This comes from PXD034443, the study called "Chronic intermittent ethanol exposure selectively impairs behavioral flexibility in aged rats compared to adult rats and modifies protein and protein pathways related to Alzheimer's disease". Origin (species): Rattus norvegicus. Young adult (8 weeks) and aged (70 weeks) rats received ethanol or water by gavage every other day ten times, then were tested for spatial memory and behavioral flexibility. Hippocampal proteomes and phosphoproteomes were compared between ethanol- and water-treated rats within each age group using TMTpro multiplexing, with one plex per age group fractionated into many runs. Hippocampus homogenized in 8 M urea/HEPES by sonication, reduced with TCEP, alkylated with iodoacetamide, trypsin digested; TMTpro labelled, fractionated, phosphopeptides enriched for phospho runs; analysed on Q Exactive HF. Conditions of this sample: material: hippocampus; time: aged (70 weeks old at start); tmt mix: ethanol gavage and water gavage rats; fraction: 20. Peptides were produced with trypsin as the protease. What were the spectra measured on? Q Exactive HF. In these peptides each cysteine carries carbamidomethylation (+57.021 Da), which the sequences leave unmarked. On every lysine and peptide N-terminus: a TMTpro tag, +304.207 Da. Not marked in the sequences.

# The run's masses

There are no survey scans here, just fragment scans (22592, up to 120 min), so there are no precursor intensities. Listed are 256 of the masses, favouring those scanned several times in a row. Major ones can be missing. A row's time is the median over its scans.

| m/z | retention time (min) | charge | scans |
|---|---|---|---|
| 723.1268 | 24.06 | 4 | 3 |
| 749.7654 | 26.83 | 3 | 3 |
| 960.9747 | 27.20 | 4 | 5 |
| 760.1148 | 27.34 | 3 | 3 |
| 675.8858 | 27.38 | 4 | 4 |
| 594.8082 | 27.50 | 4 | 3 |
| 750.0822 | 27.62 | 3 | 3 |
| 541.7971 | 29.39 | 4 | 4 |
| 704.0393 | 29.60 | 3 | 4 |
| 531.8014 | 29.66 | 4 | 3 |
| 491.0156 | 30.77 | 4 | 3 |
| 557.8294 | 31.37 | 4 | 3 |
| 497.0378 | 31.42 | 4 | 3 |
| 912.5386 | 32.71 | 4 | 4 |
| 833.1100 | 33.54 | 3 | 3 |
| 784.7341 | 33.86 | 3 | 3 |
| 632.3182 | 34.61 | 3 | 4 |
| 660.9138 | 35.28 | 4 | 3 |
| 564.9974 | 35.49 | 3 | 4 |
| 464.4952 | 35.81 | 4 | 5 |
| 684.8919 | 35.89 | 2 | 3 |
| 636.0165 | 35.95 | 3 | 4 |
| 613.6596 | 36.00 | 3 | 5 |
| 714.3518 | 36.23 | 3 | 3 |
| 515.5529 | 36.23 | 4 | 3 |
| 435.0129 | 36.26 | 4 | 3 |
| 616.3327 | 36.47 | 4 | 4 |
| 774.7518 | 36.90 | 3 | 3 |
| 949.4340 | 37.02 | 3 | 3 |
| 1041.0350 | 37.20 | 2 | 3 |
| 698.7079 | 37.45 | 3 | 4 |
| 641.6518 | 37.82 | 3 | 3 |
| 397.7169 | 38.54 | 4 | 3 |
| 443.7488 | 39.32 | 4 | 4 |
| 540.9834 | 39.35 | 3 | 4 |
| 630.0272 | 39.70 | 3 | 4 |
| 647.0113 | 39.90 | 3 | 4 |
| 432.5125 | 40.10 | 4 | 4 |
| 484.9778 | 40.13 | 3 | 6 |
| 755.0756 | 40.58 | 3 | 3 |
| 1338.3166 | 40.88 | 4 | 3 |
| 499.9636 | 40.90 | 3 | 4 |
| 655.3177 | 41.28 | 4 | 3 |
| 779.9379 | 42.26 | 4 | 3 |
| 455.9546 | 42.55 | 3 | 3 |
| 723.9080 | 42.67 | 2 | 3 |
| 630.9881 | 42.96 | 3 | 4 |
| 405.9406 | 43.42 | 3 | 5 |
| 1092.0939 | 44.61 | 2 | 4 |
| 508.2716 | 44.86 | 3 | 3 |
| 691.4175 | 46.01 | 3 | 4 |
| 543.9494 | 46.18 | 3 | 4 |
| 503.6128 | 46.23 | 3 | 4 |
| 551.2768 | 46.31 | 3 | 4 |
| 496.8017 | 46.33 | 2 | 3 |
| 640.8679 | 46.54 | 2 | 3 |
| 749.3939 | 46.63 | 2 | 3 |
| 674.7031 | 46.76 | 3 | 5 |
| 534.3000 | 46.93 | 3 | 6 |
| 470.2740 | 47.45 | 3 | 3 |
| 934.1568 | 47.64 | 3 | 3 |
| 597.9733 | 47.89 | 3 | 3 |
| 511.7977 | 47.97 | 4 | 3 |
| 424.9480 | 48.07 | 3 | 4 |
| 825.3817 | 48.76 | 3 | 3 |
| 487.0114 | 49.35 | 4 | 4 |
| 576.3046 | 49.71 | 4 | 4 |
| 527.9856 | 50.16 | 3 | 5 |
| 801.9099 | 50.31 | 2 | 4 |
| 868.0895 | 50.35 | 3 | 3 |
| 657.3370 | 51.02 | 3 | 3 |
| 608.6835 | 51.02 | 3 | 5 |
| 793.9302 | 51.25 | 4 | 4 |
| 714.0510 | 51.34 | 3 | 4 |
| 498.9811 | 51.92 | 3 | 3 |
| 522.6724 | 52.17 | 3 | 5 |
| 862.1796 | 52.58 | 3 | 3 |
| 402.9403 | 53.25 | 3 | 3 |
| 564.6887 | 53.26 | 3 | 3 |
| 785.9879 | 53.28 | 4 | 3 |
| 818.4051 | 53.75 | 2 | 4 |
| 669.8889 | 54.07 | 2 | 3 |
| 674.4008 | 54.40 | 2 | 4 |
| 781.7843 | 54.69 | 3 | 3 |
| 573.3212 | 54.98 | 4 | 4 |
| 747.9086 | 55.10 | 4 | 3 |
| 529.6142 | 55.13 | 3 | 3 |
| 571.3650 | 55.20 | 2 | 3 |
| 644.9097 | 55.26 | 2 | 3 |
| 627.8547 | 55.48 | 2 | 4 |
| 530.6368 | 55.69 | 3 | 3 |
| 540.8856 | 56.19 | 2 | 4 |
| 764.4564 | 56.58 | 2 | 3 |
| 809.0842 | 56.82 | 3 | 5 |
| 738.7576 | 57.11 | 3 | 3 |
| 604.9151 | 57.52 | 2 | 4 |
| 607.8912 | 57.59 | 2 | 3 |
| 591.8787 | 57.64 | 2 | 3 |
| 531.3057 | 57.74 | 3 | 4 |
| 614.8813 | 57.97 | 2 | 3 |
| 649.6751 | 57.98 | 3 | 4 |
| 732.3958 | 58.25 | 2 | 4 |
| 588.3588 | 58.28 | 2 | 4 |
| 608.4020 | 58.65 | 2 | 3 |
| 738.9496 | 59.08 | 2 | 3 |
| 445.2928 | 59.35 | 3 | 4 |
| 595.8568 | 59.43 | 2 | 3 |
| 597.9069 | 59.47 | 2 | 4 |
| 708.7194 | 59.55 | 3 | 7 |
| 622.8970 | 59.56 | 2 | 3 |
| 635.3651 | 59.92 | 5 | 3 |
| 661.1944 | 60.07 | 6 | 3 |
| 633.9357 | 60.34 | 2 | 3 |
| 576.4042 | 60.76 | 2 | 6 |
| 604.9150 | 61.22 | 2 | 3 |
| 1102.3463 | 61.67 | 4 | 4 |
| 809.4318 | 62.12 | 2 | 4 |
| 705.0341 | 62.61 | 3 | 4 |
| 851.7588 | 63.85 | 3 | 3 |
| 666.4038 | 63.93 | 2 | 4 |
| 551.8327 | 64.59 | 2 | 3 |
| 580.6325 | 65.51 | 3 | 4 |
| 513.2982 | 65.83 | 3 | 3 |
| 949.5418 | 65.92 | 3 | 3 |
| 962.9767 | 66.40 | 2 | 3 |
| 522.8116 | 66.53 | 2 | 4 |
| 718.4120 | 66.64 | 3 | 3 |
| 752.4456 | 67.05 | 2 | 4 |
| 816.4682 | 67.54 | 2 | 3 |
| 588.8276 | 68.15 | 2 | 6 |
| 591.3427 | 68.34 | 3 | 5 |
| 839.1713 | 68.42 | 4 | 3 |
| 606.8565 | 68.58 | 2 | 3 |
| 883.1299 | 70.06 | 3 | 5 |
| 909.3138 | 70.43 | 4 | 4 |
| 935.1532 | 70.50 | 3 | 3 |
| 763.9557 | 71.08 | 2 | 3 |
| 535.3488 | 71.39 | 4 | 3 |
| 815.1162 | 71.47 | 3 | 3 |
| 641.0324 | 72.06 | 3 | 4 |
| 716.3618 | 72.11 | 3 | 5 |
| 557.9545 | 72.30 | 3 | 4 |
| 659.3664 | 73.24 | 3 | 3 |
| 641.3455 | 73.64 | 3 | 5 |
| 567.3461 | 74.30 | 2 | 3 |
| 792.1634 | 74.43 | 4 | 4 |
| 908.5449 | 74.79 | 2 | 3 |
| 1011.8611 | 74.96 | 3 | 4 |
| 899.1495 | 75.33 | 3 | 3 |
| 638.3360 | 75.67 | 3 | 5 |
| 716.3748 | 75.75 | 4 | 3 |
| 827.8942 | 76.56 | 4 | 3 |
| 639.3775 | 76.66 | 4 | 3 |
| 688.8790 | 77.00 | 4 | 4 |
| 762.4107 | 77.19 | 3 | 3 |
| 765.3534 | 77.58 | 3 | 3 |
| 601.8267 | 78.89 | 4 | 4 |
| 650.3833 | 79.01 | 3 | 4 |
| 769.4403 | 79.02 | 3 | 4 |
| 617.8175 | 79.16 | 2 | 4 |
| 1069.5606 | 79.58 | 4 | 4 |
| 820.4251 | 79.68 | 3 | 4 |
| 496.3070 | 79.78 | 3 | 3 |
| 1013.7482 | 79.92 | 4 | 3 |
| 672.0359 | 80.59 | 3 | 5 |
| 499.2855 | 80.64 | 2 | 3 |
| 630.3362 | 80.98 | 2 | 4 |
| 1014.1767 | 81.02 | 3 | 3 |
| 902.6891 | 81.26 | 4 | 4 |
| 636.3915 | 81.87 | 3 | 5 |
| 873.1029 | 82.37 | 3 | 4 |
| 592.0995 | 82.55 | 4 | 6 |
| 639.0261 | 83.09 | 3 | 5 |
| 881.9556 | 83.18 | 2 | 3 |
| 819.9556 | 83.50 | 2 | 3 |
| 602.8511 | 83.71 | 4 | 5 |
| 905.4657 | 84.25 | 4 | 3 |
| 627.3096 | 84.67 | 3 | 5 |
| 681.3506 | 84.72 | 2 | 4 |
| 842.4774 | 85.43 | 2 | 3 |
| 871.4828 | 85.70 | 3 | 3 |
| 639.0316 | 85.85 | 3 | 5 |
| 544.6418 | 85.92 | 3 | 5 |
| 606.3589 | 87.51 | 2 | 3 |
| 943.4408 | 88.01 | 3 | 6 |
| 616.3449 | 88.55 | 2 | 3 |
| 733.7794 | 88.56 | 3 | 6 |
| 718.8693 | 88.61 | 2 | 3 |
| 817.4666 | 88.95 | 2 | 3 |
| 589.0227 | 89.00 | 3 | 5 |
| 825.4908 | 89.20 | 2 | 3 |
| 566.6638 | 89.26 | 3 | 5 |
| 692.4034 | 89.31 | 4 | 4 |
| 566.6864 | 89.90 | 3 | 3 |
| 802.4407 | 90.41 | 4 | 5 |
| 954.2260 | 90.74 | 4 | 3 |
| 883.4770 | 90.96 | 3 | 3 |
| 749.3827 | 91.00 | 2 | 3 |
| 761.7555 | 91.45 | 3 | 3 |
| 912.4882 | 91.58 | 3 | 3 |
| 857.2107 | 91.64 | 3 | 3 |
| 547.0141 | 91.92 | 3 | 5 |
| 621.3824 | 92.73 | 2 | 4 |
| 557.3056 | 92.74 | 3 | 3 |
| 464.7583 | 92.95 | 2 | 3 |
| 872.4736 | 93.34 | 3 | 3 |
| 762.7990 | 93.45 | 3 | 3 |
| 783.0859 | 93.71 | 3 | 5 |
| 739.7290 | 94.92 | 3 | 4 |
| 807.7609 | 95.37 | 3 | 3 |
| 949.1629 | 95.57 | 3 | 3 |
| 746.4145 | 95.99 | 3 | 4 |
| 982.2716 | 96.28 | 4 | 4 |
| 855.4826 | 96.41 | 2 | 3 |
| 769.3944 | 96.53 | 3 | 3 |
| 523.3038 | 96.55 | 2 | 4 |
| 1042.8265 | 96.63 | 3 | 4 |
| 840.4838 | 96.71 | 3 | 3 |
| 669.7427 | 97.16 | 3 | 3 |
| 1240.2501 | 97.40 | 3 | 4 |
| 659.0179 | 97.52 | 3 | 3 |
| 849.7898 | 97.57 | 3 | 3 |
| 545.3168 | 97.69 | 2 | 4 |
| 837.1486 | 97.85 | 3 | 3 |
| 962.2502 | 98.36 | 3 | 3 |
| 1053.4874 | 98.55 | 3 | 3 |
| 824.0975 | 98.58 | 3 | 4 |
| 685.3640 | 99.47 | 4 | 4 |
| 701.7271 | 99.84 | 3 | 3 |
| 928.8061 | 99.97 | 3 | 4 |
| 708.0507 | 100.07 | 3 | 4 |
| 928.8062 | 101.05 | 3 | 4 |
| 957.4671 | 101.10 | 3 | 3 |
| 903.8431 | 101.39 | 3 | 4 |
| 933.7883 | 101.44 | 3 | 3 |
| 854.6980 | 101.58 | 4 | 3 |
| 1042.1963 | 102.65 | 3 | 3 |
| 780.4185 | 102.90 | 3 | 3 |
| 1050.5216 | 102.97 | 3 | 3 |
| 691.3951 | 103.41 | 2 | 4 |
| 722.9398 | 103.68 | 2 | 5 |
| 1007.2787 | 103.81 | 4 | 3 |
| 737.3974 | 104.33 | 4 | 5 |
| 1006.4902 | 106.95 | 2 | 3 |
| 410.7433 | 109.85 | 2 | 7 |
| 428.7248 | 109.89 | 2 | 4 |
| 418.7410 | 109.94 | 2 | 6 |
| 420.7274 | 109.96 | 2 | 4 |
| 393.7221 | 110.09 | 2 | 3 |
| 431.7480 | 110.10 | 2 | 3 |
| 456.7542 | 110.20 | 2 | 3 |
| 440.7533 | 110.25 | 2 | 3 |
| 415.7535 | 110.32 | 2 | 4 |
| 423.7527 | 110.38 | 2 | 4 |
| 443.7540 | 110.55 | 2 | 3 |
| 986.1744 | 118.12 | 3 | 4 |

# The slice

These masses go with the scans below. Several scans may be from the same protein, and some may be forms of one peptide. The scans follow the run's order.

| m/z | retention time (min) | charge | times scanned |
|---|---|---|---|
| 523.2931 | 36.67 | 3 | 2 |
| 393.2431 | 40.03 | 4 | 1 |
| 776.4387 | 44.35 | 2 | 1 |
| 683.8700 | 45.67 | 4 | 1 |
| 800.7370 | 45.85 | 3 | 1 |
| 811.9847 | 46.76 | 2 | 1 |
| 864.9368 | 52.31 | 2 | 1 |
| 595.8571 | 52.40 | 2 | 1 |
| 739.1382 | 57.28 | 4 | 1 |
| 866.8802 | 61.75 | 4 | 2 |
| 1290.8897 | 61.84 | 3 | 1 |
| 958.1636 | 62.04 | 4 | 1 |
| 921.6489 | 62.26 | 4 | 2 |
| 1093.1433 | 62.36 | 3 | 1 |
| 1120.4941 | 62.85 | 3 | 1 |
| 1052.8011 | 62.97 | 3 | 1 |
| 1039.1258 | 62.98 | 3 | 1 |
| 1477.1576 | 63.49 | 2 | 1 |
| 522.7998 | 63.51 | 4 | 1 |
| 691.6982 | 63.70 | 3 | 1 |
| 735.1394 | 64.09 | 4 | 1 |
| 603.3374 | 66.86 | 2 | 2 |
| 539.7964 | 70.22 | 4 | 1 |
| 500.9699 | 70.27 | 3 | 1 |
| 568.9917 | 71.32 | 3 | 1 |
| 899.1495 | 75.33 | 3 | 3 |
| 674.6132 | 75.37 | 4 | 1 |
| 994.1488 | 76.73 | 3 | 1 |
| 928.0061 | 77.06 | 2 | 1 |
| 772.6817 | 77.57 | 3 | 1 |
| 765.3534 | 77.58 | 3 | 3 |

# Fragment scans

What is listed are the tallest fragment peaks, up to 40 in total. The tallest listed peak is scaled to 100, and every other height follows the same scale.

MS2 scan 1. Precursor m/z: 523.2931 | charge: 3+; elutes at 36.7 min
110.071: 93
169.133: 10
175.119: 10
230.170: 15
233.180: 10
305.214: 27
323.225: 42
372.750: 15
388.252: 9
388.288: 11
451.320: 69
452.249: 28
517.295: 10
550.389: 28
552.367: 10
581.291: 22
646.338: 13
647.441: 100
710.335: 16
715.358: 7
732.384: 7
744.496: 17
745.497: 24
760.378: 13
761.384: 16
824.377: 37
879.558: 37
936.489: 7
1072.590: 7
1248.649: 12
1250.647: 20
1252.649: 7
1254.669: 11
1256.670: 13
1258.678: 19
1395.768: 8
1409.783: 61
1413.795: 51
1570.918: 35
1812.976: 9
First choice: M[+15.9949]EENPPVK - confident
Source protein: Versican core protein (Vcan, D4A8Y6)
Interpreted peaks: 451.32 = y1, 550.39 = y2, 647.44 = y3, 744.50 = y4, 372.75 = y4²⁺, 452.25 = b1, 581.29 = b2, 710.34 = b3, 824.38 = b4, 517.30 = b2-CH4SO, 646.34 = b3-CH4SO, 760.38 = b4-CH4SO, 305.21 = intact tag

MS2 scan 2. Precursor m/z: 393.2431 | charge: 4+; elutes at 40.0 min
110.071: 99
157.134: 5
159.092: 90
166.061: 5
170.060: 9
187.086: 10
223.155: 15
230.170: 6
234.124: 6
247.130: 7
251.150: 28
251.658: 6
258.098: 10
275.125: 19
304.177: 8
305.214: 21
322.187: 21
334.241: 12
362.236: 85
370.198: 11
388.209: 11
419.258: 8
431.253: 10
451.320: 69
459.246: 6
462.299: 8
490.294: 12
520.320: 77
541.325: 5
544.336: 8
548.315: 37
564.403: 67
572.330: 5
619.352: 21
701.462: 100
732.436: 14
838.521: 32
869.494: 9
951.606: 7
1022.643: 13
First choice: GWALHHLK - confident
Source protein: Protein disulfide isomerase Creld1 (Creld1, Q4V7F2)
Interpreted peaks: 451.32 = y1, 564.40 = y2, 701.46 = y3, 838.52 = y4, 951.61 = y5, 1022.64 = y6, 362.24 = b1, 548.32 = b2, 619.35 = b3, 732.44 = b4, 869.49 = b5, 334.24 = a1, 520.32 = a2, 223.16 = internal LH-CO, 247.13 = internal HH-CO, 251.15 = internal LH, 275.13 = internal HH, 322.19 = internal ALH, 388.21 = internal LHH, 459.25 = internal ALHH, 110.07 = Imm-H, 159.09 = Imm-W, 305.21 = intact tag

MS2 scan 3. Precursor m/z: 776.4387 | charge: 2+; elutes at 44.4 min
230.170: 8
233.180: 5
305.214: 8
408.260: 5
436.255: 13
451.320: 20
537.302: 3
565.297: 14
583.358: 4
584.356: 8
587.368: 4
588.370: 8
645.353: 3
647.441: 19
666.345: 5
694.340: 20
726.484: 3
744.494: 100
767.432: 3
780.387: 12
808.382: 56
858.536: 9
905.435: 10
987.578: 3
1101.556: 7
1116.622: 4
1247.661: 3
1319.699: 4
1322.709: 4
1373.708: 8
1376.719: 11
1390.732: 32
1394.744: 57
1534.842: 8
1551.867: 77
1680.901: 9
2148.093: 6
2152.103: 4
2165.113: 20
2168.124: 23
Relative to scan 1, the neutral mass is about 15.99 Da lighter. Shared peaks include scan 1's y1, y3 and y4. Shifted by that mass: scan 1's b1 to 436.26, b2 to 565.30, b3 to 694.34, b4 to 808.38.
First choice: MEENPPVK - confident
Source protein: Versican core protein (Vcan, D4A8Y6)
Interpreted peaks: 451.32 = y1, 647.44 = y3, 744.49 = y4, 858.54 = y5, 987.58 = y6, 1116.62 = y7, 436.26 = b1, 565.30 = b2, 694.34 = b3, 808.38 = b4, 905.44 = b5, 1101.56 = b7, 726.48 = y4-H2O, 408.26 = a1, 537.30 = a2, 666.35 = a3, 780.39 = a4, 767.43 = parent-H2O²⁺, 1551.87 = parent, 305.21 = intact tag

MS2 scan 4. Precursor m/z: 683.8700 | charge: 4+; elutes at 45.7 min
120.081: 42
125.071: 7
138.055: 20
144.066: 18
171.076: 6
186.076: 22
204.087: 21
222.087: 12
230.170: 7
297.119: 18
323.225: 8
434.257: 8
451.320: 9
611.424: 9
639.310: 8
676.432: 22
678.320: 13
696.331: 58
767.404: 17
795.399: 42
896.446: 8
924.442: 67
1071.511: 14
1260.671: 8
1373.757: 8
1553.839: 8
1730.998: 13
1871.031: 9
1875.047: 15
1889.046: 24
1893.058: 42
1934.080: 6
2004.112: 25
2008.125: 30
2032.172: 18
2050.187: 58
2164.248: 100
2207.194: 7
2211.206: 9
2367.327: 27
First choice: none found

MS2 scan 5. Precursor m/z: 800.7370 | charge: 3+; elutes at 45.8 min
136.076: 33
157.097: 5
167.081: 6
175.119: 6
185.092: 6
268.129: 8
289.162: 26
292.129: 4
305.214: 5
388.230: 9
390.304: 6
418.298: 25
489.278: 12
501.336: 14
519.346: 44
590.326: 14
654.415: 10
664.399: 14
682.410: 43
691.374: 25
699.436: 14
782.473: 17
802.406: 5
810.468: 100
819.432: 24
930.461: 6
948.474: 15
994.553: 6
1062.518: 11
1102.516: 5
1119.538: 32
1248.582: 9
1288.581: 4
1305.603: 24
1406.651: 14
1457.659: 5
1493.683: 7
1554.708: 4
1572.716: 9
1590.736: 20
First choice: ITYQPSTGEGNEQTTTVGGR - confident
Source protein: Collagen type XII alpha 1 chain (Col12a1, A0A0G2KAJ7)
Interpreted peaks: 175.12 = y1, 289.16 = y3, 388.23 = y4, 489.28 = y5, 590.33 = y6, 691.37 = y7, 819.43 = y8, 948.47 = y9, 1062.52 = y10, 1119.54 = y11, 1248.58 = y12, 1305.60 = y13, 1406.65 = y14, 1493.68 = y15, 1590.74 = y16, 418.30 = b1, 519.35 = b2, 682.41 = b3, 810.47 = b4, 994.55 = b6, 802.41 = y8-NH3, 930.46 = y9-H2O, 1102.52 = y11-NH3, 1288.58 = y13-NH3, 1572.72 = y16-H2O, 501.34 = b2-H2O, 664.40 = b3-H2O, 390.30 = a1, 654.42 = a3, 782.47 = a4, 157.10 = internal VG, 167.08 = internal PS-H2O, 185.09 = internal PS, 292.13 = internal YQ, 136.08 = Imm-Y, 305.21 = intact tag

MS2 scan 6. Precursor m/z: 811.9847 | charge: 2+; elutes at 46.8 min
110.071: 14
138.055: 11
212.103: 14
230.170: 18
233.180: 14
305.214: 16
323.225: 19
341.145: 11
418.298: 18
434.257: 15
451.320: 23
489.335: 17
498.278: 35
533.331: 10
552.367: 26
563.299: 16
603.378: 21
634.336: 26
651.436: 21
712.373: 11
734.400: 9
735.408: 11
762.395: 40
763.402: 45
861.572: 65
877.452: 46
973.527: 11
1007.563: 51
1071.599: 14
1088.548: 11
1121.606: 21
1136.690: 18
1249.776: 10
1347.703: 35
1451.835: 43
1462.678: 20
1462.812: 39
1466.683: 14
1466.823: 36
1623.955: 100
First choice: EEAQPIVTK - confident
Source protein: Heterogeneous nuclear ribonucleoprotein U-like 2 (Hnrnpul2, D4ABT8)
Interpreted peaks: 451.32 = y1, 552.37 = y2, 651.44 = y3, 861.57 = y5, 434.26 = b1, 563.30 = b2, 634.34 = b3, 762.40 = b4, 1071.60 = b7, 734.40 = a4, 305.21 = intact tag

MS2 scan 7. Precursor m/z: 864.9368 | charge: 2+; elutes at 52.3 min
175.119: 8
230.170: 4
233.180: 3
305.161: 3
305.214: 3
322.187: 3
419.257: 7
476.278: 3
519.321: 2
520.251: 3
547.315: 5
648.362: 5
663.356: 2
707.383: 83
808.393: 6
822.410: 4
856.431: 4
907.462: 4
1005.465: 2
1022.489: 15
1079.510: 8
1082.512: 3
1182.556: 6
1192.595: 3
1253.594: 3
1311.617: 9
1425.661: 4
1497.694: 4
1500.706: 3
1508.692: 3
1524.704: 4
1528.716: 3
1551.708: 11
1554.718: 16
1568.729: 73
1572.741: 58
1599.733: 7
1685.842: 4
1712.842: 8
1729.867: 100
First choice: NGATCVDGLNTFR - confident
Source protein: Versican core protein (Vcan, D4A8Y6)
Interpreted peaks: 175.12 = y1, 322.19 = y2, 707.38 = y6, 822.41 = y7, 1182.56 = y10, 1253.59 = y11, 419.26 = b1, 476.28 = b2, 547.32 = b3, 648.36 = b4, 808.39 = b5, 907.46 = b6, 1022.49 = b7, 1079.51 = b8, 1192.60 = b9, 305.16 = y2-NH3, 520.25 = y4-NH3, 1005.47 = b7-NH3, 519.32 = a3, 305.21 = intact tag

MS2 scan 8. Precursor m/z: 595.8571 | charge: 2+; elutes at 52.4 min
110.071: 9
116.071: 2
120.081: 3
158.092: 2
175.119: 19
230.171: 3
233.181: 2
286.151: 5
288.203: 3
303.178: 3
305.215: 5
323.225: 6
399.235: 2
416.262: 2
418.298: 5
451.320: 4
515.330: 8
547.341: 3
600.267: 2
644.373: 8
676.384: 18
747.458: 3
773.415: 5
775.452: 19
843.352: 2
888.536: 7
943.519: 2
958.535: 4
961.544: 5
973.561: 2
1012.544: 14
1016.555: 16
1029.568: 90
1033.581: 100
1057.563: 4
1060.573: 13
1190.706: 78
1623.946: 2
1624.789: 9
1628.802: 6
First choice: IEEVIQR - possible; or IEEVLQR - unlikely; or LEEVLQR - unlikely
Source protein: Utrophin (Utrn, G3V7L1) (or a close relative)
Interpreted peaks for the leading candidate: 175.12 = y1, 303.18 = y2, 416.26 = y3, 515.33 = y4, 644.37 = y5, 773.42 = y6, 418.30 = b1, 547.34 = b2, 676.38 = b3, 775.45 = b4, 888.54 = b5, 158.09 = y1-NH3, 286.15 = y2-NH3, 399.24 = y3-NH3, 747.46 = a4, 1190.71 = parent, 305.22 = intact tag

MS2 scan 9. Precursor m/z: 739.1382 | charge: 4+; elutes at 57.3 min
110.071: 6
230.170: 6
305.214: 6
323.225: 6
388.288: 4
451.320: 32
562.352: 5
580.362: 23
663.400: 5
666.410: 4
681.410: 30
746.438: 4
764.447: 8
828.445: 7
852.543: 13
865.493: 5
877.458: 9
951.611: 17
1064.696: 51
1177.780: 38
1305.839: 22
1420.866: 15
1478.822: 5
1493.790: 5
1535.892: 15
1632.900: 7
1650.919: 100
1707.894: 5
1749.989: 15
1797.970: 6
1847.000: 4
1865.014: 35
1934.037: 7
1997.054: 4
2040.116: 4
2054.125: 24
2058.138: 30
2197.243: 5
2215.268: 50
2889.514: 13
First choice: KDVILQDDDVDCTM[+15.9949]TEK - confident
Source protein: Protein kinase C epsilon type (Prkce, P09216)
Interpreted peaks: 451.32 = y1, 580.36 = y2, 681.41 = y3, 828.45 = y4, 852.54 = b2, 951.61 = b3, 1064.70 = b4, 1177.78 = b5, 1305.84 = b6, 1420.87 = b7, 1535.89 = b8, 1650.92 = b9, 1749.99 = b10, 1865.01 = b11, 562.35 = y2-H2O, 663.40 = y3-H2O, 764.45 = y4-CH4SO, 865.49 = y5-CH4SO, 1632.90 = b9-H2O, 1847.00 = b11-H2O, 305.21 = intact tag

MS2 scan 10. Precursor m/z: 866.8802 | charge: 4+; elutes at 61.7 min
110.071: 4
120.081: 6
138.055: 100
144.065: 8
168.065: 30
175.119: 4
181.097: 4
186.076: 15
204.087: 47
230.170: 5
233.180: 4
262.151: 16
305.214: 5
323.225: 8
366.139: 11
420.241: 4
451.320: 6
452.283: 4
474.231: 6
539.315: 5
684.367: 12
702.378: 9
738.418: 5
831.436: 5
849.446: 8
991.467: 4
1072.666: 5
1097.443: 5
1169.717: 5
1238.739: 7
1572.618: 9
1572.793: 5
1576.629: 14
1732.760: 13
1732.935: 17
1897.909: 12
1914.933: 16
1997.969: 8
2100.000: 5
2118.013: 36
First choice: FENQTCFPLPDSR carrying about 1550 Da of N-glycan of unsettled composition - probable
Source protein: Versican core protein (Vcan, D4A8Y6)
Interpreted peaks: 175.12 = y1, 262.15 = y2, 474.23 = y4, 684.37 = y6, 831.44 = y7, 991.47 = y8, 452.28 = b1, 138.06 = HexNAc fragment, 144.07 = HexNAc fragment, 168.07 = HexNAc-2H2O, 186.08 = HexNAc-H2O, 204.09 = HexNAc, 366.14 = HexHexNAc, 1914.93 = Y0, 2118.01 = Y1, 1732.76 = parent²⁺, 120.08 = Imm-F, 305.21 = intact tag

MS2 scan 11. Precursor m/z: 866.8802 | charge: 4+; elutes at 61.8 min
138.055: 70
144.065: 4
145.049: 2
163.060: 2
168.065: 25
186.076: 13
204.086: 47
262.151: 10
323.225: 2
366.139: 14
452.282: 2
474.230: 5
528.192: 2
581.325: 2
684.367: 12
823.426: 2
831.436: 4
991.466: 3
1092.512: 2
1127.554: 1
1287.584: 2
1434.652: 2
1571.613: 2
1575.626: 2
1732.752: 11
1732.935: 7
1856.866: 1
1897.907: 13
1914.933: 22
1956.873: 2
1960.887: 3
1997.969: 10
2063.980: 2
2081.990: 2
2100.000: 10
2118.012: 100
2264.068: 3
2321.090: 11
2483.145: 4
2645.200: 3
First choice: FENQTCFPLPDSR plus an N-glycan near 1550 Da; its composition is open - probable
Source protein: Versican core protein (Vcan, D4A8Y6)
Interpreted peaks: 262.15 = y2, 474.23 = y4, 684.37 = y6, 831.44 = y7, 991.47 = y8, 1092.51 = y9, 452.28 = b1, 581.33 = b2, 823.43 = b4, 138.06 = HexNAc fragment, 144.07 = HexNAc fragment, 168.07 = HexNAc-2H2O, 186.08 = HexNAc-H2O, 204.09 = HexNAc, 366.14 = HexHexNAc, 528.19 = Hex2HexNAc, 1914.93 = Y0, 2118.01 = Y1, 2264.07 = Y1+Fuc, 2321.09 = Y2, 2483.15 = Y3, 2645.20 = Y4, 1732.75 = parent²⁺

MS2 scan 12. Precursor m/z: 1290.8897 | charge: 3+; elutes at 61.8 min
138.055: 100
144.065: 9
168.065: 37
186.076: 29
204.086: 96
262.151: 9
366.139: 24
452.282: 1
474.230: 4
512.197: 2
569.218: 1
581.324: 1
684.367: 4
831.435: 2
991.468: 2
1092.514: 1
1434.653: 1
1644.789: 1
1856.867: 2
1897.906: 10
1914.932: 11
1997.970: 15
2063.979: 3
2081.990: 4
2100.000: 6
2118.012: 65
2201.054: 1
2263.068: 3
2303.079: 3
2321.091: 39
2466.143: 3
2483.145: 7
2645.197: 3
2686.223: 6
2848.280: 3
First choice: FENQTCFPLPDSR carrying about 1956 Da of N-glycan of unsettled composition - probable
Source protein: Versican core protein (Vcan, D4A8Y6)
Interpreted peaks: 262.15 = y2, 474.23 = y4, 684.37 = y6, 831.44 = y7, 991.47 = y8, 1092.51 = y9, 452.28 = b1, 581.32 = b2, 138.06 = HexNAc fragment, 144.07 = HexNAc fragment, 168.07 = HexNAc-2H2O, 186.08 = HexNAc-H2O, 204.09 = HexNAc, 366.14 = HexHexNAc, 512.20 = HexHexNAcFuc, 1914.93 = Y0, 2118.01 = Y1, 2321.09 = Y2, 2483.15 = Y3, 2645.20 = Y4

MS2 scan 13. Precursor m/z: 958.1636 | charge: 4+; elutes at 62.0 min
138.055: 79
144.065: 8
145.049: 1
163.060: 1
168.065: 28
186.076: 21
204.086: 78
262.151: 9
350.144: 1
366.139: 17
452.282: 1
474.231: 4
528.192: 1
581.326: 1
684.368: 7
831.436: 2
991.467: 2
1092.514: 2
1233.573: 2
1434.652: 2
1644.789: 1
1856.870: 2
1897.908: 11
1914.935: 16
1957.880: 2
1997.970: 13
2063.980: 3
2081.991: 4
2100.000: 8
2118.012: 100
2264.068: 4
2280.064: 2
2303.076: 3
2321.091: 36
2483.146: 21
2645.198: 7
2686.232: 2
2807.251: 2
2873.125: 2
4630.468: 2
First choice: FENQTCFPLPDSR plus an N-glycan near 1915 Da; its composition is open - probable
Source protein: Versican core protein (Vcan, D4A8Y6)
Interpreted peaks: 262.15 = y2, 474.23 = y4, 684.37 = y6, 831.44 = y7, 991.47 = y8, 1092.51 = y9, 452.28 = b1, 581.33 = b2, 138.06 = HexNAc fragment, 144.07 = HexNAc fragment, 168.07 = HexNAc-2H2O, 186.08 = HexNAc-H2O, 204.09 = HexNAc, 366.14 = HexHexNAc, 528.19 = Hex2HexNAc, 1914.94 = Y0, 2118.01 = Y1, 2264.07 = Y1+Fuc, 2321.09 = Y2, 2483.15 = Y3, 2645.20 = Y4, 2807.25 = Y5

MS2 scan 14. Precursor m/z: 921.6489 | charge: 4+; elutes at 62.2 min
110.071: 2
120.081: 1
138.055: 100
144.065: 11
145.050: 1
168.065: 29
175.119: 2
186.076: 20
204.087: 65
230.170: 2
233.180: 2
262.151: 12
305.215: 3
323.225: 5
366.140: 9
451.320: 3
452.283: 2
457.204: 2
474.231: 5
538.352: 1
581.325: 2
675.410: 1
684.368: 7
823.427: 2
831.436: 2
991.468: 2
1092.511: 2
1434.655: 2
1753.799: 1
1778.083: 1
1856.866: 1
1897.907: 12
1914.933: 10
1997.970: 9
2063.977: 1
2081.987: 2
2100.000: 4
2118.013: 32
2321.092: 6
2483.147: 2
First choice: FENQTCFPLPDSR, glycosylated (about 1769 Da of glycan, composition uncertain) - probable
Source protein: Versican core protein (Vcan, D4A8Y6)
Interpreted peaks: 175.12 = y1, 262.15 = y2, 474.23 = y4, 684.37 = y6, 831.44 = y7, 991.47 = y8, 1092.51 = y9, 452.28 = b1, 581.33 = b2, 823.43 = b4, 457.20 = y4-NH3, 138.06 = HexNAc fragment, 144.07 = HexNAc fragment, 168.07 = HexNAc-2H2O, 186.08 = HexNAc-H2O, 204.09 = HexNAc, 366.14 = HexHexNAc, 1914.93 = Y0, 2118.01 = Y1, 2321.09 = Y2, 2483.15 = Y3, 120.08 = Imm-F, 305.22 = intact tag

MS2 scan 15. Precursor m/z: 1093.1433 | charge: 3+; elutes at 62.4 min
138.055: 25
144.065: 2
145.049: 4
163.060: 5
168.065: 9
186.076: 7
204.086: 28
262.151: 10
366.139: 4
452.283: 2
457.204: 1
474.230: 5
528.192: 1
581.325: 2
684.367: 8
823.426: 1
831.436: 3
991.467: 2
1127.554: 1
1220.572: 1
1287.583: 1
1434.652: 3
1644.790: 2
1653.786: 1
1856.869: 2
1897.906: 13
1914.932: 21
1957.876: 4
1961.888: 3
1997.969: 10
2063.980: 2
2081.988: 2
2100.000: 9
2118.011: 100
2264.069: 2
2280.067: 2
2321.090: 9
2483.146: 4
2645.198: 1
First choice: FEN[+1362.4808]QTCFPLPDSR - probable
Source protein: Versican core protein (Vcan, D4A8Y6)
Interpreted peaks: 262.15 = y2, 474.23 = y4, 684.37 = y6, 831.44 = y7, 991.47 = y8, 1220.57 = y10, 452.28 = b1, 581.33 = b2, 823.43 = b4, 1653.79 = b11, 457.20 = y4-NH3, 138.06 = HexNAc fragment, 144.07 = HexNAc fragment, 168.07 = HexNAc-2H2O, 186.08 = HexNAc-H2O, 204.09 = HexNAc, 366.14 = HexHexNAc, 528.19 = Hex2HexNAc, 1914.93 = Y0, 2118.01 = Y1, 2264.07 = Y1+Fuc, 2321.09 = Y2, 2483.15 = Y3, 2645.20 = Y4

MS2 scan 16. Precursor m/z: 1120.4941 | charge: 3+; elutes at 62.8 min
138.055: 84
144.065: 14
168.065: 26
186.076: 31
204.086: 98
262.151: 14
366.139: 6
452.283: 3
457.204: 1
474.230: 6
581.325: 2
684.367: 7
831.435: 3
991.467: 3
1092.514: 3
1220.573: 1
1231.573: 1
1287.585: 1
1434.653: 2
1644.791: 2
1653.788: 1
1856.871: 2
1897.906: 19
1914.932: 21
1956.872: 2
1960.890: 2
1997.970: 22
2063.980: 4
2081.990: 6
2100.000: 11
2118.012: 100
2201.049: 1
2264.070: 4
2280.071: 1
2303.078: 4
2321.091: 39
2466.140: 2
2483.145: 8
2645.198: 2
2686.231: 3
First choice: FEN[+1444.5339]QTCFPLPDSR - probable
Source protein: Versican core protein (Vcan, D4A8Y6)
Interpreted peaks: 262.15 = y2, 474.23 = y4, 684.37 = y6, 831.44 = y7, 991.47 = y8, 1092.51 = y9, 1220.57 = y10, 452.28 = b1, 581.33 = b2, 1231.57 = b7, 1653.79 = b11, 457.20 = y4-NH3, 138.06 = HexNAc fragment, 144.07 = HexNAc fragment, 168.07 = HexNAc-2H2O, 186.08 = HexNAc-H2O, 204.09 = HexNAc, 366.14 = HexHexNAc, 1914.93 = Y0, 2118.01 = Y1, 2264.07 = Y1+Fuc, 2321.09 = Y2, 2483.15 = Y3, 2645.20 = Y4

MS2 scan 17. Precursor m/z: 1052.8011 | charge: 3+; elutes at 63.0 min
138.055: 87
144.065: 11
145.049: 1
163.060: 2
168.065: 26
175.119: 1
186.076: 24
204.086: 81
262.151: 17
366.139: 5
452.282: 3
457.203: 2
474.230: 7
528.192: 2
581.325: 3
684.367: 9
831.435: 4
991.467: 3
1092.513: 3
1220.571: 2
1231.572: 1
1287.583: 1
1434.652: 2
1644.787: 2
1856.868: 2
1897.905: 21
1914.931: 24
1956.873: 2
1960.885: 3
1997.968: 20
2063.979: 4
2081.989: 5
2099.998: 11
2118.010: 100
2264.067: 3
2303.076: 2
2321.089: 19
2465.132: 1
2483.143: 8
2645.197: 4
First choice: FEN[+1241.4545]QTCFPLPDSR - probable
Source protein: Versican core protein (Vcan, D4A8Y6)
Interpreted peaks: 175.12 = y1, 262.15 = y2, 474.23 = y4, 684.37 = y6, 831.44 = y7, 991.47 = y8, 1092.51 = y9, 1220.57 = y10, 452.28 = b1, 581.33 = b2, 1231.57 = b7, 457.20 = y4-NH3, 138.06 = HexNAc fragment, 144.07 = HexNAc fragment, 168.07 = HexNAc-2H2O, 186.08 = HexNAc-H2O, 204.09 = HexNAc, 366.14 = HexHexNAc, 528.19 = Hex2HexNAc, 1914.93 = Y0, 2118.01 = Y1, 2264.07 = Y1+Fuc, 2321.09 = Y2, 2483.14 = Y3, 2645.20 = Y4

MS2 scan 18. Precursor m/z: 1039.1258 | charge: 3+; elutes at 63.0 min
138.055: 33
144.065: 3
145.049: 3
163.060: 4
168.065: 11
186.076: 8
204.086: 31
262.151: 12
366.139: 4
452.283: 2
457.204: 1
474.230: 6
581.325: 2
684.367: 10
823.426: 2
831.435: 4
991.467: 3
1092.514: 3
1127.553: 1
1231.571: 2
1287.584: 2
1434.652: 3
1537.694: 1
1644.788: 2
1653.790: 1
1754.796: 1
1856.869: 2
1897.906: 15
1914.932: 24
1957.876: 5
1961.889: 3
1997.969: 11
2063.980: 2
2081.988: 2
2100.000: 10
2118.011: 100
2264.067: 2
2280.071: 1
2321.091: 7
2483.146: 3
First choice: FEN[+1200.4280]QTCFPLPDSR - probable
Source protein: Versican core protein (Vcan, D4A8Y6)
Interpreted peaks: 262.15 = y2, 474.23 = y4, 684.37 = y6, 831.44 = y7, 991.47 = y8, 1092.51 = y9, 452.28 = b1, 581.33 = b2, 823.43 = b4, 1231.57 = b7, 1653.79 = b11, 457.20 = y4-NH3, 138.06 = HexNAc fragment, 144.07 = HexNAc fragment, 168.07 = HexNAc-2H2O, 186.08 = HexNAc-H2O, 204.09 = HexNAc, 366.14 = HexHexNAc, 1914.93 = Y0, 2118.01 = Y1, 2264.07 = Y1+Fuc, 2321.09 = Y2, 2483.15 = Y3

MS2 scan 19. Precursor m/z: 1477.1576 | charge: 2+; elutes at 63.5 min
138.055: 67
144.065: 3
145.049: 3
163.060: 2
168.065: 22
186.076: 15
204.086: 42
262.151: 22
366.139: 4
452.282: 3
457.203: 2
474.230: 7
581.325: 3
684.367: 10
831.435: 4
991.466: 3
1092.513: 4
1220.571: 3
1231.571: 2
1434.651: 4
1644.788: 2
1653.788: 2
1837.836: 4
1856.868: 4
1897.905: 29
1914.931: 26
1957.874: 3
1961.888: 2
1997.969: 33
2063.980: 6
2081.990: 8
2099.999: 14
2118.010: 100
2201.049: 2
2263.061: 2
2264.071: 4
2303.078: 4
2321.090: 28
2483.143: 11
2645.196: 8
First choice: FEN[+1038.3751]QTCFPLPDSR - probable
Source protein: Versican core protein (Vcan, D4A8Y6)
Interpreted peaks: 262.15 = y2, 474.23 = y4, 684.37 = y6, 831.44 = y7, 991.47 = y8, 1092.51 = y9, 1220.57 = y10, 452.28 = b1, 581.33 = b2, 1231.57 = b7, 1653.79 = b11, 457.20 = y4-NH3, 138.06 = HexNAc fragment, 144.07 = HexNAc fragment, 168.07 = HexNAc-2H2O, 186.08 = HexNAc-H2O, 204.09 = HexNAc, 366.14 = HexHexNAc, 1914.93 = Y0, 2118.01 = Y1, 2264.07 = Y1+Fuc, 2321.09 = Y2, 2483.14 = Y3, 2645.20 = Y4

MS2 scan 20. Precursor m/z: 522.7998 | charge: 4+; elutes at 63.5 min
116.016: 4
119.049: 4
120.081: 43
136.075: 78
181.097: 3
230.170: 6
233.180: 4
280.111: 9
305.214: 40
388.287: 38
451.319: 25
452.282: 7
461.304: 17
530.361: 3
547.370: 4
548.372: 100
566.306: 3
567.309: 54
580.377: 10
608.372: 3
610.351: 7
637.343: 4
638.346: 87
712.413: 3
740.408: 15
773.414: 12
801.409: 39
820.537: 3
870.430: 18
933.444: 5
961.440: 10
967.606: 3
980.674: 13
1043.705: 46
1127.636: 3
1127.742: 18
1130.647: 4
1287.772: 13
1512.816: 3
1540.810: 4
First choice: FDAYCFKPK - confident
Source protein: Versican core protein (Vcan, D4A8Y6)
Interpreted peaks: 451.32 = y1, 548.37 = y2, 980.67 = y3, 1127.74 = y4, 1287.77 = y5, 452.28 = b1, 567.31 = b2, 638.35 = b3, 801.41 = b4, 961.44 = b5, 1540.81 = b7, 530.36 = y2-H2O, 610.35 = a3, 773.41 = a4, 933.44 = a5, 1512.82 = a7, 580.38 = internal FK, 740.41 = internal CFK, 120.08 = Imm-F, 136.08 = Imm-Y, 305.21 = intact tag

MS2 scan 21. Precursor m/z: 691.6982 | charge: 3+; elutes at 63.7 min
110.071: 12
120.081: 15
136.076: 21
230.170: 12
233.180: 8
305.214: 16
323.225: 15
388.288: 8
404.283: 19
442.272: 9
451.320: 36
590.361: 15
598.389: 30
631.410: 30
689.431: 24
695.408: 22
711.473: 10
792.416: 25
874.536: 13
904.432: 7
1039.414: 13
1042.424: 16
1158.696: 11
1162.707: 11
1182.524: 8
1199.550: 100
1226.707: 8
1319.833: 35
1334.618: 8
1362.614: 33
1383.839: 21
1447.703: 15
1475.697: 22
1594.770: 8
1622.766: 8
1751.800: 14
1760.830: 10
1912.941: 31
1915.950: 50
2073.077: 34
First choice: TRDDEYDYLFK - confident
Source protein: Ras-related protein Rab-11A (Rab11a, P62494) (or a close relative)
Interpreted peaks: 451.32 = y1, 598.39 = y2, 711.47 = y3, 874.54 = y4, 792.42 = b4, 1199.55 = b7, 1362.61 = b8, 1475.70 = b9, 1622.77 = b10, 904.43 = b5-NH3, 1182.52 = b7-NH3, 1334.62 = a8, 1447.70 = a9, 1594.77 = a10, 2073.08 = parent, 120.08 = Imm-F, 136.08 = Imm-Y, 305.21 = intact tag

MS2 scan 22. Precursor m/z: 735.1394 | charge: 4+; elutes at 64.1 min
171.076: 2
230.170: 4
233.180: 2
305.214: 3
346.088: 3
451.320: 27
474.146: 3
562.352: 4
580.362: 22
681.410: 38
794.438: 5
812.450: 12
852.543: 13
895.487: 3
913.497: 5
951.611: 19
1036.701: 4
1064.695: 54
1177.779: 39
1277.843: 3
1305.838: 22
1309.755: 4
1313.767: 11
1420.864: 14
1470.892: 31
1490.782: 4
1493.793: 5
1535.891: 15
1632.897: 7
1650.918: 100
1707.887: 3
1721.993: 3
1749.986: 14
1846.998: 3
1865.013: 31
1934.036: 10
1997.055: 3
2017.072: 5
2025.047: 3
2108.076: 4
Against scan 9, the neutral mass is about 16.00 Da lighter. Shared peaks include scan 9's b7, b8, b9, b10, b11, y1, y2 and y3. Moved by the same mass: that scan's y4 to 812.45.
First choice: KDVILQDDDVDCTMTEK - confident
Source protein: Protein kinase C epsilon type (Prkce, P09216)
Interpreted peaks: 451.32 = y1, 580.36 = y2, 681.41 = y3, 812.45 = y4, 913.50 = y5, 852.54 = b2, 951.61 = b3, 1064.70 = b4, 1177.78 = b5, 1305.84 = b6, 1420.86 = b7, 1535.89 = b8, 1650.92 = b9, 1749.99 = b10, 1865.01 = b11, 2025.05 = b12, 562.35 = y2-H2O, 794.44 = y4-H2O, 895.49 = y5-H2O, 1632.90 = b9-H2O, 1847.00 = b11-H2O, 2108.08 = b13-H2O, 1036.70 = a4, 1277.84 = a6, 1721.99 = a10, 1997.06 = a12, 346.09 = internal DDD, 474.15 = internal QDDD, 305.21 = intact tag

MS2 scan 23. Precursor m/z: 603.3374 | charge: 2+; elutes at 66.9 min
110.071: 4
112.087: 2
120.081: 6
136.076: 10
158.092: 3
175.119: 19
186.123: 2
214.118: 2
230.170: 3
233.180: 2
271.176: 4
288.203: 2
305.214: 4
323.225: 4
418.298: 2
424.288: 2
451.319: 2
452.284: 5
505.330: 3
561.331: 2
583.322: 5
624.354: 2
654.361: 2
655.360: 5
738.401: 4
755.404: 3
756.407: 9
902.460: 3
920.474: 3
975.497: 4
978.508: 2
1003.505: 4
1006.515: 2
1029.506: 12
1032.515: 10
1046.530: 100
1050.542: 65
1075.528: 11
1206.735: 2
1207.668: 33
First choice: FMATYLR - confident
Source protein: Protein kinase C epsilon type (Prkce, P09216) (or a close relative)
Interpreted peaks: 175.12 = y1, 288.20 = y2, 452.28 = b1, 583.32 = b2, 654.36 = b3, 755.40 = b4, 158.09 = y1-NH3, 271.18 = y2-NH3, 424.29 = a1, 112.09 = Imm-R-NH3, 120.08 = Imm-F, 136.08 = Imm-Y, 305.21 = intact tag

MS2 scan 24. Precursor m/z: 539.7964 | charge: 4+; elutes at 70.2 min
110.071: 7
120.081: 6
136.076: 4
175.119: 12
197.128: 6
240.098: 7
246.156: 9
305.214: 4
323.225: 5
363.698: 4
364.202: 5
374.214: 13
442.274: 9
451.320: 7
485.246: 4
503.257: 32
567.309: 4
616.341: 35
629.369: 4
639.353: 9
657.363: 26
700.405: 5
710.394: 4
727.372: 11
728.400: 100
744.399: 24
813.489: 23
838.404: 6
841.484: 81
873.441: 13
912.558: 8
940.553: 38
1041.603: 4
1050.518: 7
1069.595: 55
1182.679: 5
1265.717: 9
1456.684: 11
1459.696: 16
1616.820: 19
First choice: HSQALVELTEQLEQAR - confident
Source protein: Myosin heavy chain 14 (Myh14, F1LNF0)
Interpreted peaks: 175.12 = y1, 246.16 = y2, 374.21 = y3, 503.26 = y4, 616.34 = y5, 744.40 = y6, 873.44 = y7, 442.27 = b1, 657.36 = b3, 728.40 = b4, 841.48 = b5, 940.55 = b6, 1069.60 = b7, 1182.68 = b8, 485.25 = y4-H2O, 727.37 = y6-NH3, 363.70 = y6-H2O²⁺, 639.35 = b3-H2O, 710.39 = b4-H2O, 1265.72 = b9-H2O, 629.37 = a3, 700.41 = a4, 813.49 = a5, 912.56 = a6, 1041.60 = a7, 110.07 = Imm-H, 305.21 = intact tag

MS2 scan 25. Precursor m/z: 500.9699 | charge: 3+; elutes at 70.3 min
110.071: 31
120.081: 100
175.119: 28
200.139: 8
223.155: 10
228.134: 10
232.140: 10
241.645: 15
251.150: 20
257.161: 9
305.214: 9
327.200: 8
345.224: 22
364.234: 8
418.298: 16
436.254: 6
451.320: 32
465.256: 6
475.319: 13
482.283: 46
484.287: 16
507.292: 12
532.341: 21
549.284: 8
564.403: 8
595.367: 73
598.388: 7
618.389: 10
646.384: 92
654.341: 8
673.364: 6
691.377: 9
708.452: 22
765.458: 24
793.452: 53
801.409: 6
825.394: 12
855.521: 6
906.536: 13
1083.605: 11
First choice: LGGNFIIHIGR - confident
Source protein: Leucine-rich repeat and fibronectin type-III domain-containing protein 2 (Lrfn2, Q460M5)
Interpreted peaks: 175.12 = y1, 232.14 = y2, 345.22 = y3, 482.28 = y4, 241.65 = y4²⁺, 595.37 = y5, 708.45 = y6, 855.52 = y7, 1083.61 = y10, 418.30 = b1, 475.32 = b2, 532.34 = b3, 646.38 = b4, 793.45 = b5, 906.54 = b6, 465.26 = y4-NH3, 618.39 = a4, 765.46 = a5, 223.16 = internal IH-CO, 251.15 = internal IH, 364.23 = internal IIH, 110.07 = Imm-H, 120.08 = Imm-F, 305.21 = intact tag

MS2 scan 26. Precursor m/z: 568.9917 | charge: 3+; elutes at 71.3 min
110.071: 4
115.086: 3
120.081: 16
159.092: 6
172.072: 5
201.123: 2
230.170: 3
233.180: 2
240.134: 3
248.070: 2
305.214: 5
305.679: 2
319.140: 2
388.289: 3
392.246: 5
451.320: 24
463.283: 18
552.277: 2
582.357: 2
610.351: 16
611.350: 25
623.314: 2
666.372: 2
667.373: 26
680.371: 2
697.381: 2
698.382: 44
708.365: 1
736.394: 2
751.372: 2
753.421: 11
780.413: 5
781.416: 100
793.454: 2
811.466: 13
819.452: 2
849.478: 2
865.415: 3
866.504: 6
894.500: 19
First choice: SAFGNILSCK - confident
Source protein: Polyadenylate-binding protein 1 (Pabpc1, Q9EPH8)
Interpreted peaks: 451.32 = y1, 611.35 = y2, 698.38 = y3, 811.47 = y4, 392.25 = b1, 463.28 = b2, 610.35 = b3, 667.37 = b4, 781.42 = b5, 894.50 = b6, 680.37 = y3-H2O, 793.45 = y4-H2O, 582.36 = a3, 753.42 = a5, 866.50 = a6, 172.07 = internal GN, 201.12 = internal LS, 248.07 = internal SC, 319.14 = internal FGN, 120.08 = Imm-F, 305.21 = intact tag

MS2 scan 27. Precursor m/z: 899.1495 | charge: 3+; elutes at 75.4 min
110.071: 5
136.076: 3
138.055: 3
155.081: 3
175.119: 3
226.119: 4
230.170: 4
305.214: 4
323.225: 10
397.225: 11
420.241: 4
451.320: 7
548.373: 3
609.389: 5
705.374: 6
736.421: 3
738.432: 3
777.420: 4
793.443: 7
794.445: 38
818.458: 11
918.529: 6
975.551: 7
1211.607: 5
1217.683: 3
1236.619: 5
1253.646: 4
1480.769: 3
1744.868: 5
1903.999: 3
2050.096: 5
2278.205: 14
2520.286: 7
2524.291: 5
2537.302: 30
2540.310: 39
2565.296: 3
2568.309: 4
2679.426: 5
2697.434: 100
First choice: DVEGIVGLEQVSSLGDGPPGGRPR - probable
Source protein: Myosin heavy chain 14 (Myh14, F1LNF0)
Interpreted peaks: 175.12 = y1, 736.42 = y7, 793.44 = y8, 397.23 = y8²⁺, 420.24 = b1, 705.37 = b4, 818.46 = b5, 305.21 = intact tag

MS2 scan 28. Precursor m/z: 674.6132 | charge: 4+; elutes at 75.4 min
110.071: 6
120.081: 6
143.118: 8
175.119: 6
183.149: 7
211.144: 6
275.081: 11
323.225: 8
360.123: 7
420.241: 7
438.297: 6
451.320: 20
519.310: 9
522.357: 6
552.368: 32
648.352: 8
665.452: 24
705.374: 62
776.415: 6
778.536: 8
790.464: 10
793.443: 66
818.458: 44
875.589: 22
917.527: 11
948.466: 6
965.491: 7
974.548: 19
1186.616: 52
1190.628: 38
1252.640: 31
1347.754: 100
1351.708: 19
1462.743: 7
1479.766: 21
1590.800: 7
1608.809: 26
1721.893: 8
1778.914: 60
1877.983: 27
The same neutral mass as scan 27, at another charge and at about the same time. Shared peaks include scan 27's b1, b4, b5, y1 and y8.
First choice: DVEGIVGLEQVSSLGDGPPGGRPR - confident
Source protein: Myosin heavy chain 14 (Myh14, F1LNF0)
Interpreted peaks: 175.12 = y1, 793.44 = y8, 965.49 = y10, 1252.64 = y13, 1351.71 = y14, 1479.77 = y15, 1608.81 = y16, 1721.89 = y17, 1778.91 = y18, 1877.98 = y19, 420.24 = b1, 519.31 = b2, 648.35 = b3, 705.37 = b4, 818.46 = b5, 917.53 = b6, 974.55 = b7, 776.42 = y8-NH3, 948.47 = y10-NH3, 1462.74 = y15-NH3, 1590.80 = y16-H2O, 790.46 = a5

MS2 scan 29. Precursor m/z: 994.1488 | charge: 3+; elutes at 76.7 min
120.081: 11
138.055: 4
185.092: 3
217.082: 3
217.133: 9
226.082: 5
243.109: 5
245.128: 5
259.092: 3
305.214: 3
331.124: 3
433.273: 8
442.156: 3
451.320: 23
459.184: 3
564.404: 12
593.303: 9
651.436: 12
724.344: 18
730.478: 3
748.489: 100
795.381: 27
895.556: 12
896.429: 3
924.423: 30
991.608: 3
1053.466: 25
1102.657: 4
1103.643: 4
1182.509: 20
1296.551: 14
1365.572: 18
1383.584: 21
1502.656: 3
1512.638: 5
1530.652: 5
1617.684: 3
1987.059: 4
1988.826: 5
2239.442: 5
First choice: QCMAEEENSFSENQPFPSLK - confident
Source protein: Glycerophosphocholine phosphodiesterase GPCPD1 (Gpcpd1, Q80VJ4)
Interpreted peaks: 451.32 = y1, 564.40 = y2, 651.44 = y3, 748.49 = y4, 895.56 = y5, 433.27 = b1, 593.30 = b2, 724.34 = b3, 795.38 = b4, 924.42 = b5, 1053.47 = b6, 1182.51 = b7, 1296.55 = b8, 1383.58 = b9, 1530.65 = b10, 1617.68 = b11, 1988.83 = b14, 730.48 = y4-H2O, 1102.66 = y7-H2O, 1103.64 = y7-NH3, 1365.57 = b9-H2O, 1512.64 = b10-H2O, 896.43 = a5, 1502.66 = a10, 185.09 = internal PS, 217.08 = internal SE, 217.13 = internal PF-CO, 243.11 = internal NQ, 245.13 = internal PF, 259.09 = internal EE, 331.12 = internal ENS, 459.18 = internal SENQ, 120.08 = Imm-F, 305.21 = intact tag

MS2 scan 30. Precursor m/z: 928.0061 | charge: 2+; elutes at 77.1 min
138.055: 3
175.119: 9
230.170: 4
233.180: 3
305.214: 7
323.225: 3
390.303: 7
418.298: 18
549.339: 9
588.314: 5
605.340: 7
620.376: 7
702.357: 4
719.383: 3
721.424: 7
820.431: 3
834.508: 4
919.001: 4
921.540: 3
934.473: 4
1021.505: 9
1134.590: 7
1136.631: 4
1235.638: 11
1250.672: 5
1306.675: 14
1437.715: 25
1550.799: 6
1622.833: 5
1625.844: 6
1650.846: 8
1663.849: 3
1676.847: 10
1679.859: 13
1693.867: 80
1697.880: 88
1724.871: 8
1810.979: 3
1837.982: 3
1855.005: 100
First choice: LMATLSNTNPSFVR - confident
Source protein: Myosin heavy chain 14 (Myh14, F1LNF0)
Interpreted peaks: 175.12 = y1, 605.34 = y5, 719.38 = y6, 820.43 = y7, 934.47 = y8, 1021.51 = y9, 1134.59 = y10, 1235.64 = y11, 1306.68 = y12, 1437.72 = y13, 418.30 = b1, 549.34 = b2, 620.38 = b3, 721.42 = b4, 834.51 = b5, 921.54 = b6, 1136.63 = b8, 1250.67 = b9, 588.31 = y5-NH3, 702.36 = y6-NH3, 390.30 = a1, 919.00 = parent-H2O²⁺, 1855.01 = parent, 305.21 = intact tag

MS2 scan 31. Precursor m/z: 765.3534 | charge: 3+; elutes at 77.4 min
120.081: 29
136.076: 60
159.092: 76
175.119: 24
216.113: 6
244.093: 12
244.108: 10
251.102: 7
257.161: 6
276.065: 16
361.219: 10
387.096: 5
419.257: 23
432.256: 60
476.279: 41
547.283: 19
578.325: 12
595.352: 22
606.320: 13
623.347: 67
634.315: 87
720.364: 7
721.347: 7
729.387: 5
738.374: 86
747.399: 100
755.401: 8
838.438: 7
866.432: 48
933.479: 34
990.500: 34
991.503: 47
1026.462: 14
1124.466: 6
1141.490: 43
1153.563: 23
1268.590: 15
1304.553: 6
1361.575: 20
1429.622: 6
First choice: NGFDQCDYGWLSDASVR - confident
Source protein: Versican core protein (Vcan, D4A8Y6)
Interpreted peaks: 175.12 = y1, 361.22 = y3, 432.26 = y4, 547.28 = y5, 634.32 = y6, 747.40 = y7, 933.48 = y8, 990.50 = y9, 1153.56 = y10, 1268.59 = y11, 419.26 = b1, 476.28 = b2, 623.35 = b3, 738.37 = b4, 866.43 = b5, 1026.46 = b6, 1141.49 = b7, 1304.55 = b8, 1361.58 = b9, 257.16 = y2-NH3, 729.39 = y7-H2O, 606.32 = b3-NH3, 720.36 = b4-H2O, 721.35 = b4-NH3, 1124.47 = b7-NH3, 595.35 = a3, 838.44 = a5, 216.11 = internal GW-CO, 244.09 = internal DQ, 244.11 = internal GW, 276.07 = internal CD, 120.08 = Imm-F, 136.08 = Imm-Y, 159.09 = Imm-W

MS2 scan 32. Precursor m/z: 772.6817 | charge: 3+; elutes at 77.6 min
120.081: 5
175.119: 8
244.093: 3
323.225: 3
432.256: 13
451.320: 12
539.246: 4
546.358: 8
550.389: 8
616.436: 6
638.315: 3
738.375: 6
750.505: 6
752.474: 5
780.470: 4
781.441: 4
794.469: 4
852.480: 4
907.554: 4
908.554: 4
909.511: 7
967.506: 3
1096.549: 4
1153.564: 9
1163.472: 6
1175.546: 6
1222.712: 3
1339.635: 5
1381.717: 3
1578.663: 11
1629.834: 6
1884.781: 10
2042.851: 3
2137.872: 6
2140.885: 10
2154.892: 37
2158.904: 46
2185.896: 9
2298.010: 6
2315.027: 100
First choice: NGFDQCDYGWLSDASVR + a sodium ion in place of a proton (+21.982 Da) (site open) - possible
Source protein: Versican core protein (Vcan, D4A8Y6), if the peptide is right
Interpreted peaks: 175.12 = y1, 432.26 = y4, 1153.56 = y10, 1578.66 = y13, 738.38 = b4, 1163.47 = b7, 1884.78 = b13, 2042.85 = b15, 120.08 = Imm-F

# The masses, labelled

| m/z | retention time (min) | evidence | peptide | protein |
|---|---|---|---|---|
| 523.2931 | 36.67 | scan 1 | M[+15.9949]EENPPVK | Vcan |
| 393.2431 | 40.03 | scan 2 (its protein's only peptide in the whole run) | GWALHHLK | Creld1 (rests on one peptide) |
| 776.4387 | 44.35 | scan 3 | MEENPPVK | Vcan |
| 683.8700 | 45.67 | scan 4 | unknown | - |
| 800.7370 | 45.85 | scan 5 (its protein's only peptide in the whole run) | ITYQPSTGEGNEQTTTVGGR | Col12a1 (rests on one peptide) |
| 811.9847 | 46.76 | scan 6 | EEAQPIVTK | Hnrnpul2 |
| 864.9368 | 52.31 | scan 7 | NGATCVDGLNTFR | Vcan |
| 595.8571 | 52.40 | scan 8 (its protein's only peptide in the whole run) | IEEVIQR (I or L uncertain) | Utrn (or a close relative) (rests on one peptide) |
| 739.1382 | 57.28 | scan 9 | KDVILQDDDVDCTM[+15.9949]TEK | Prkce |
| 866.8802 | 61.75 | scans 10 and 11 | FENQTCFPLPDSR plus an N-glycan near 1550 Da; its composition is open | Vcan |
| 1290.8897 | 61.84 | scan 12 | FENQTCFPLPDSR carrying about 1956 Da of N-glycan of unsettled composition | Vcan |
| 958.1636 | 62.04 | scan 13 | FENQTCFPLPDSR carrying about 1915 Da of N-glycan of unsettled composition | Vcan |
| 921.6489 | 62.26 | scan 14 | FENQTCFPLPDSR carrying about 1769 Da of N-glycan of unsettled composition | Vcan |
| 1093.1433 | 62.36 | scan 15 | FEN[+1362.4808]QTCFPLPDSR | Vcan |
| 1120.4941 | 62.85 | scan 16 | FEN[+1444.5339]QTCFPLPDSR | Vcan |
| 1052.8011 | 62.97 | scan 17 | FEN[+1241.4545]QTCFPLPDSR | Vcan |
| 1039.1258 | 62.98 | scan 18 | FEN[+1200.4280]QTCFPLPDSR | Vcan |
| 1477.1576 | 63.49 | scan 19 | FEN[+1038.3751]QTCFPLPDSR | Vcan |
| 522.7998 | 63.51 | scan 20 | FDAYCFKPK | Vcan |
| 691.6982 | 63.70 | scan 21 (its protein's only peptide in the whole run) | TRDDEYDYLFK | Rab11a (or a close relative) (rests on one peptide) |
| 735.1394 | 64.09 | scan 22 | KDVILQDDDVDCTMTEK | Prkce |
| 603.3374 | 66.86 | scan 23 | FMATYLR | Prkce (or a close relative) |
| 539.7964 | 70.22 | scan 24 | HSQALVELTEQLEQAR | Myh14 |
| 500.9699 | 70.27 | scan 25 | LGGNFIIHIGR | Lrfn2 |
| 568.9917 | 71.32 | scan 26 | SAFGNILSCK | Pabpc1 |
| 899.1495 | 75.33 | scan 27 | DVEGIVGLEQVSSLGDGPPGGRPR | Myh14 |
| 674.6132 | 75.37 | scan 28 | DVEGIVGLEQVSSLGDGPPGGRPR | Myh14 |
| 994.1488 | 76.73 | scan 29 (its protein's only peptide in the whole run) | QCMAEEENSFSENQPFPSLK | Gpcpd1 (rests on one peptide) |
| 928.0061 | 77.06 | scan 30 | LMATLSNTNPSFVR | Myh14 |
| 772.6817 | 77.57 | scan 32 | NGFDQCDYGWLSDASVR + a sodium ion in place of a proton (+21.982 Da) (site open) (only a guess) | Vcan, if the peptide is right |
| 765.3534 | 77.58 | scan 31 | NGFDQCDYGWLSDASVR | Vcan |

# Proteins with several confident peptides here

- Scans 1, 3, 7, 10, 11, 12, 13, 14, 15, 16, 17, 18, 19, 20 and 31: 5 peptides of Versican core protein (Vcan, D4A8Y6). These scans cover residues 26-33, 289-305, 328-349 and 3099-3111 of its 3357 residues. Scan 32 may belong here too.
- Scans 9, 22 and 23: 2 peptides of Protein kinase C epsilon type (Prkce, P09216). These scans cover residues 172-178 and 441-457 of its 737 residues. 1 of the peptides could also come from a close relative.
- Scans 24, 27, 28 and 30: 3 peptides of Myosin heavy chain 14 (Myh14, F1LNF0). These scans cover residues 657-680, 698-711 and 1235-1250 of its 2013 residues.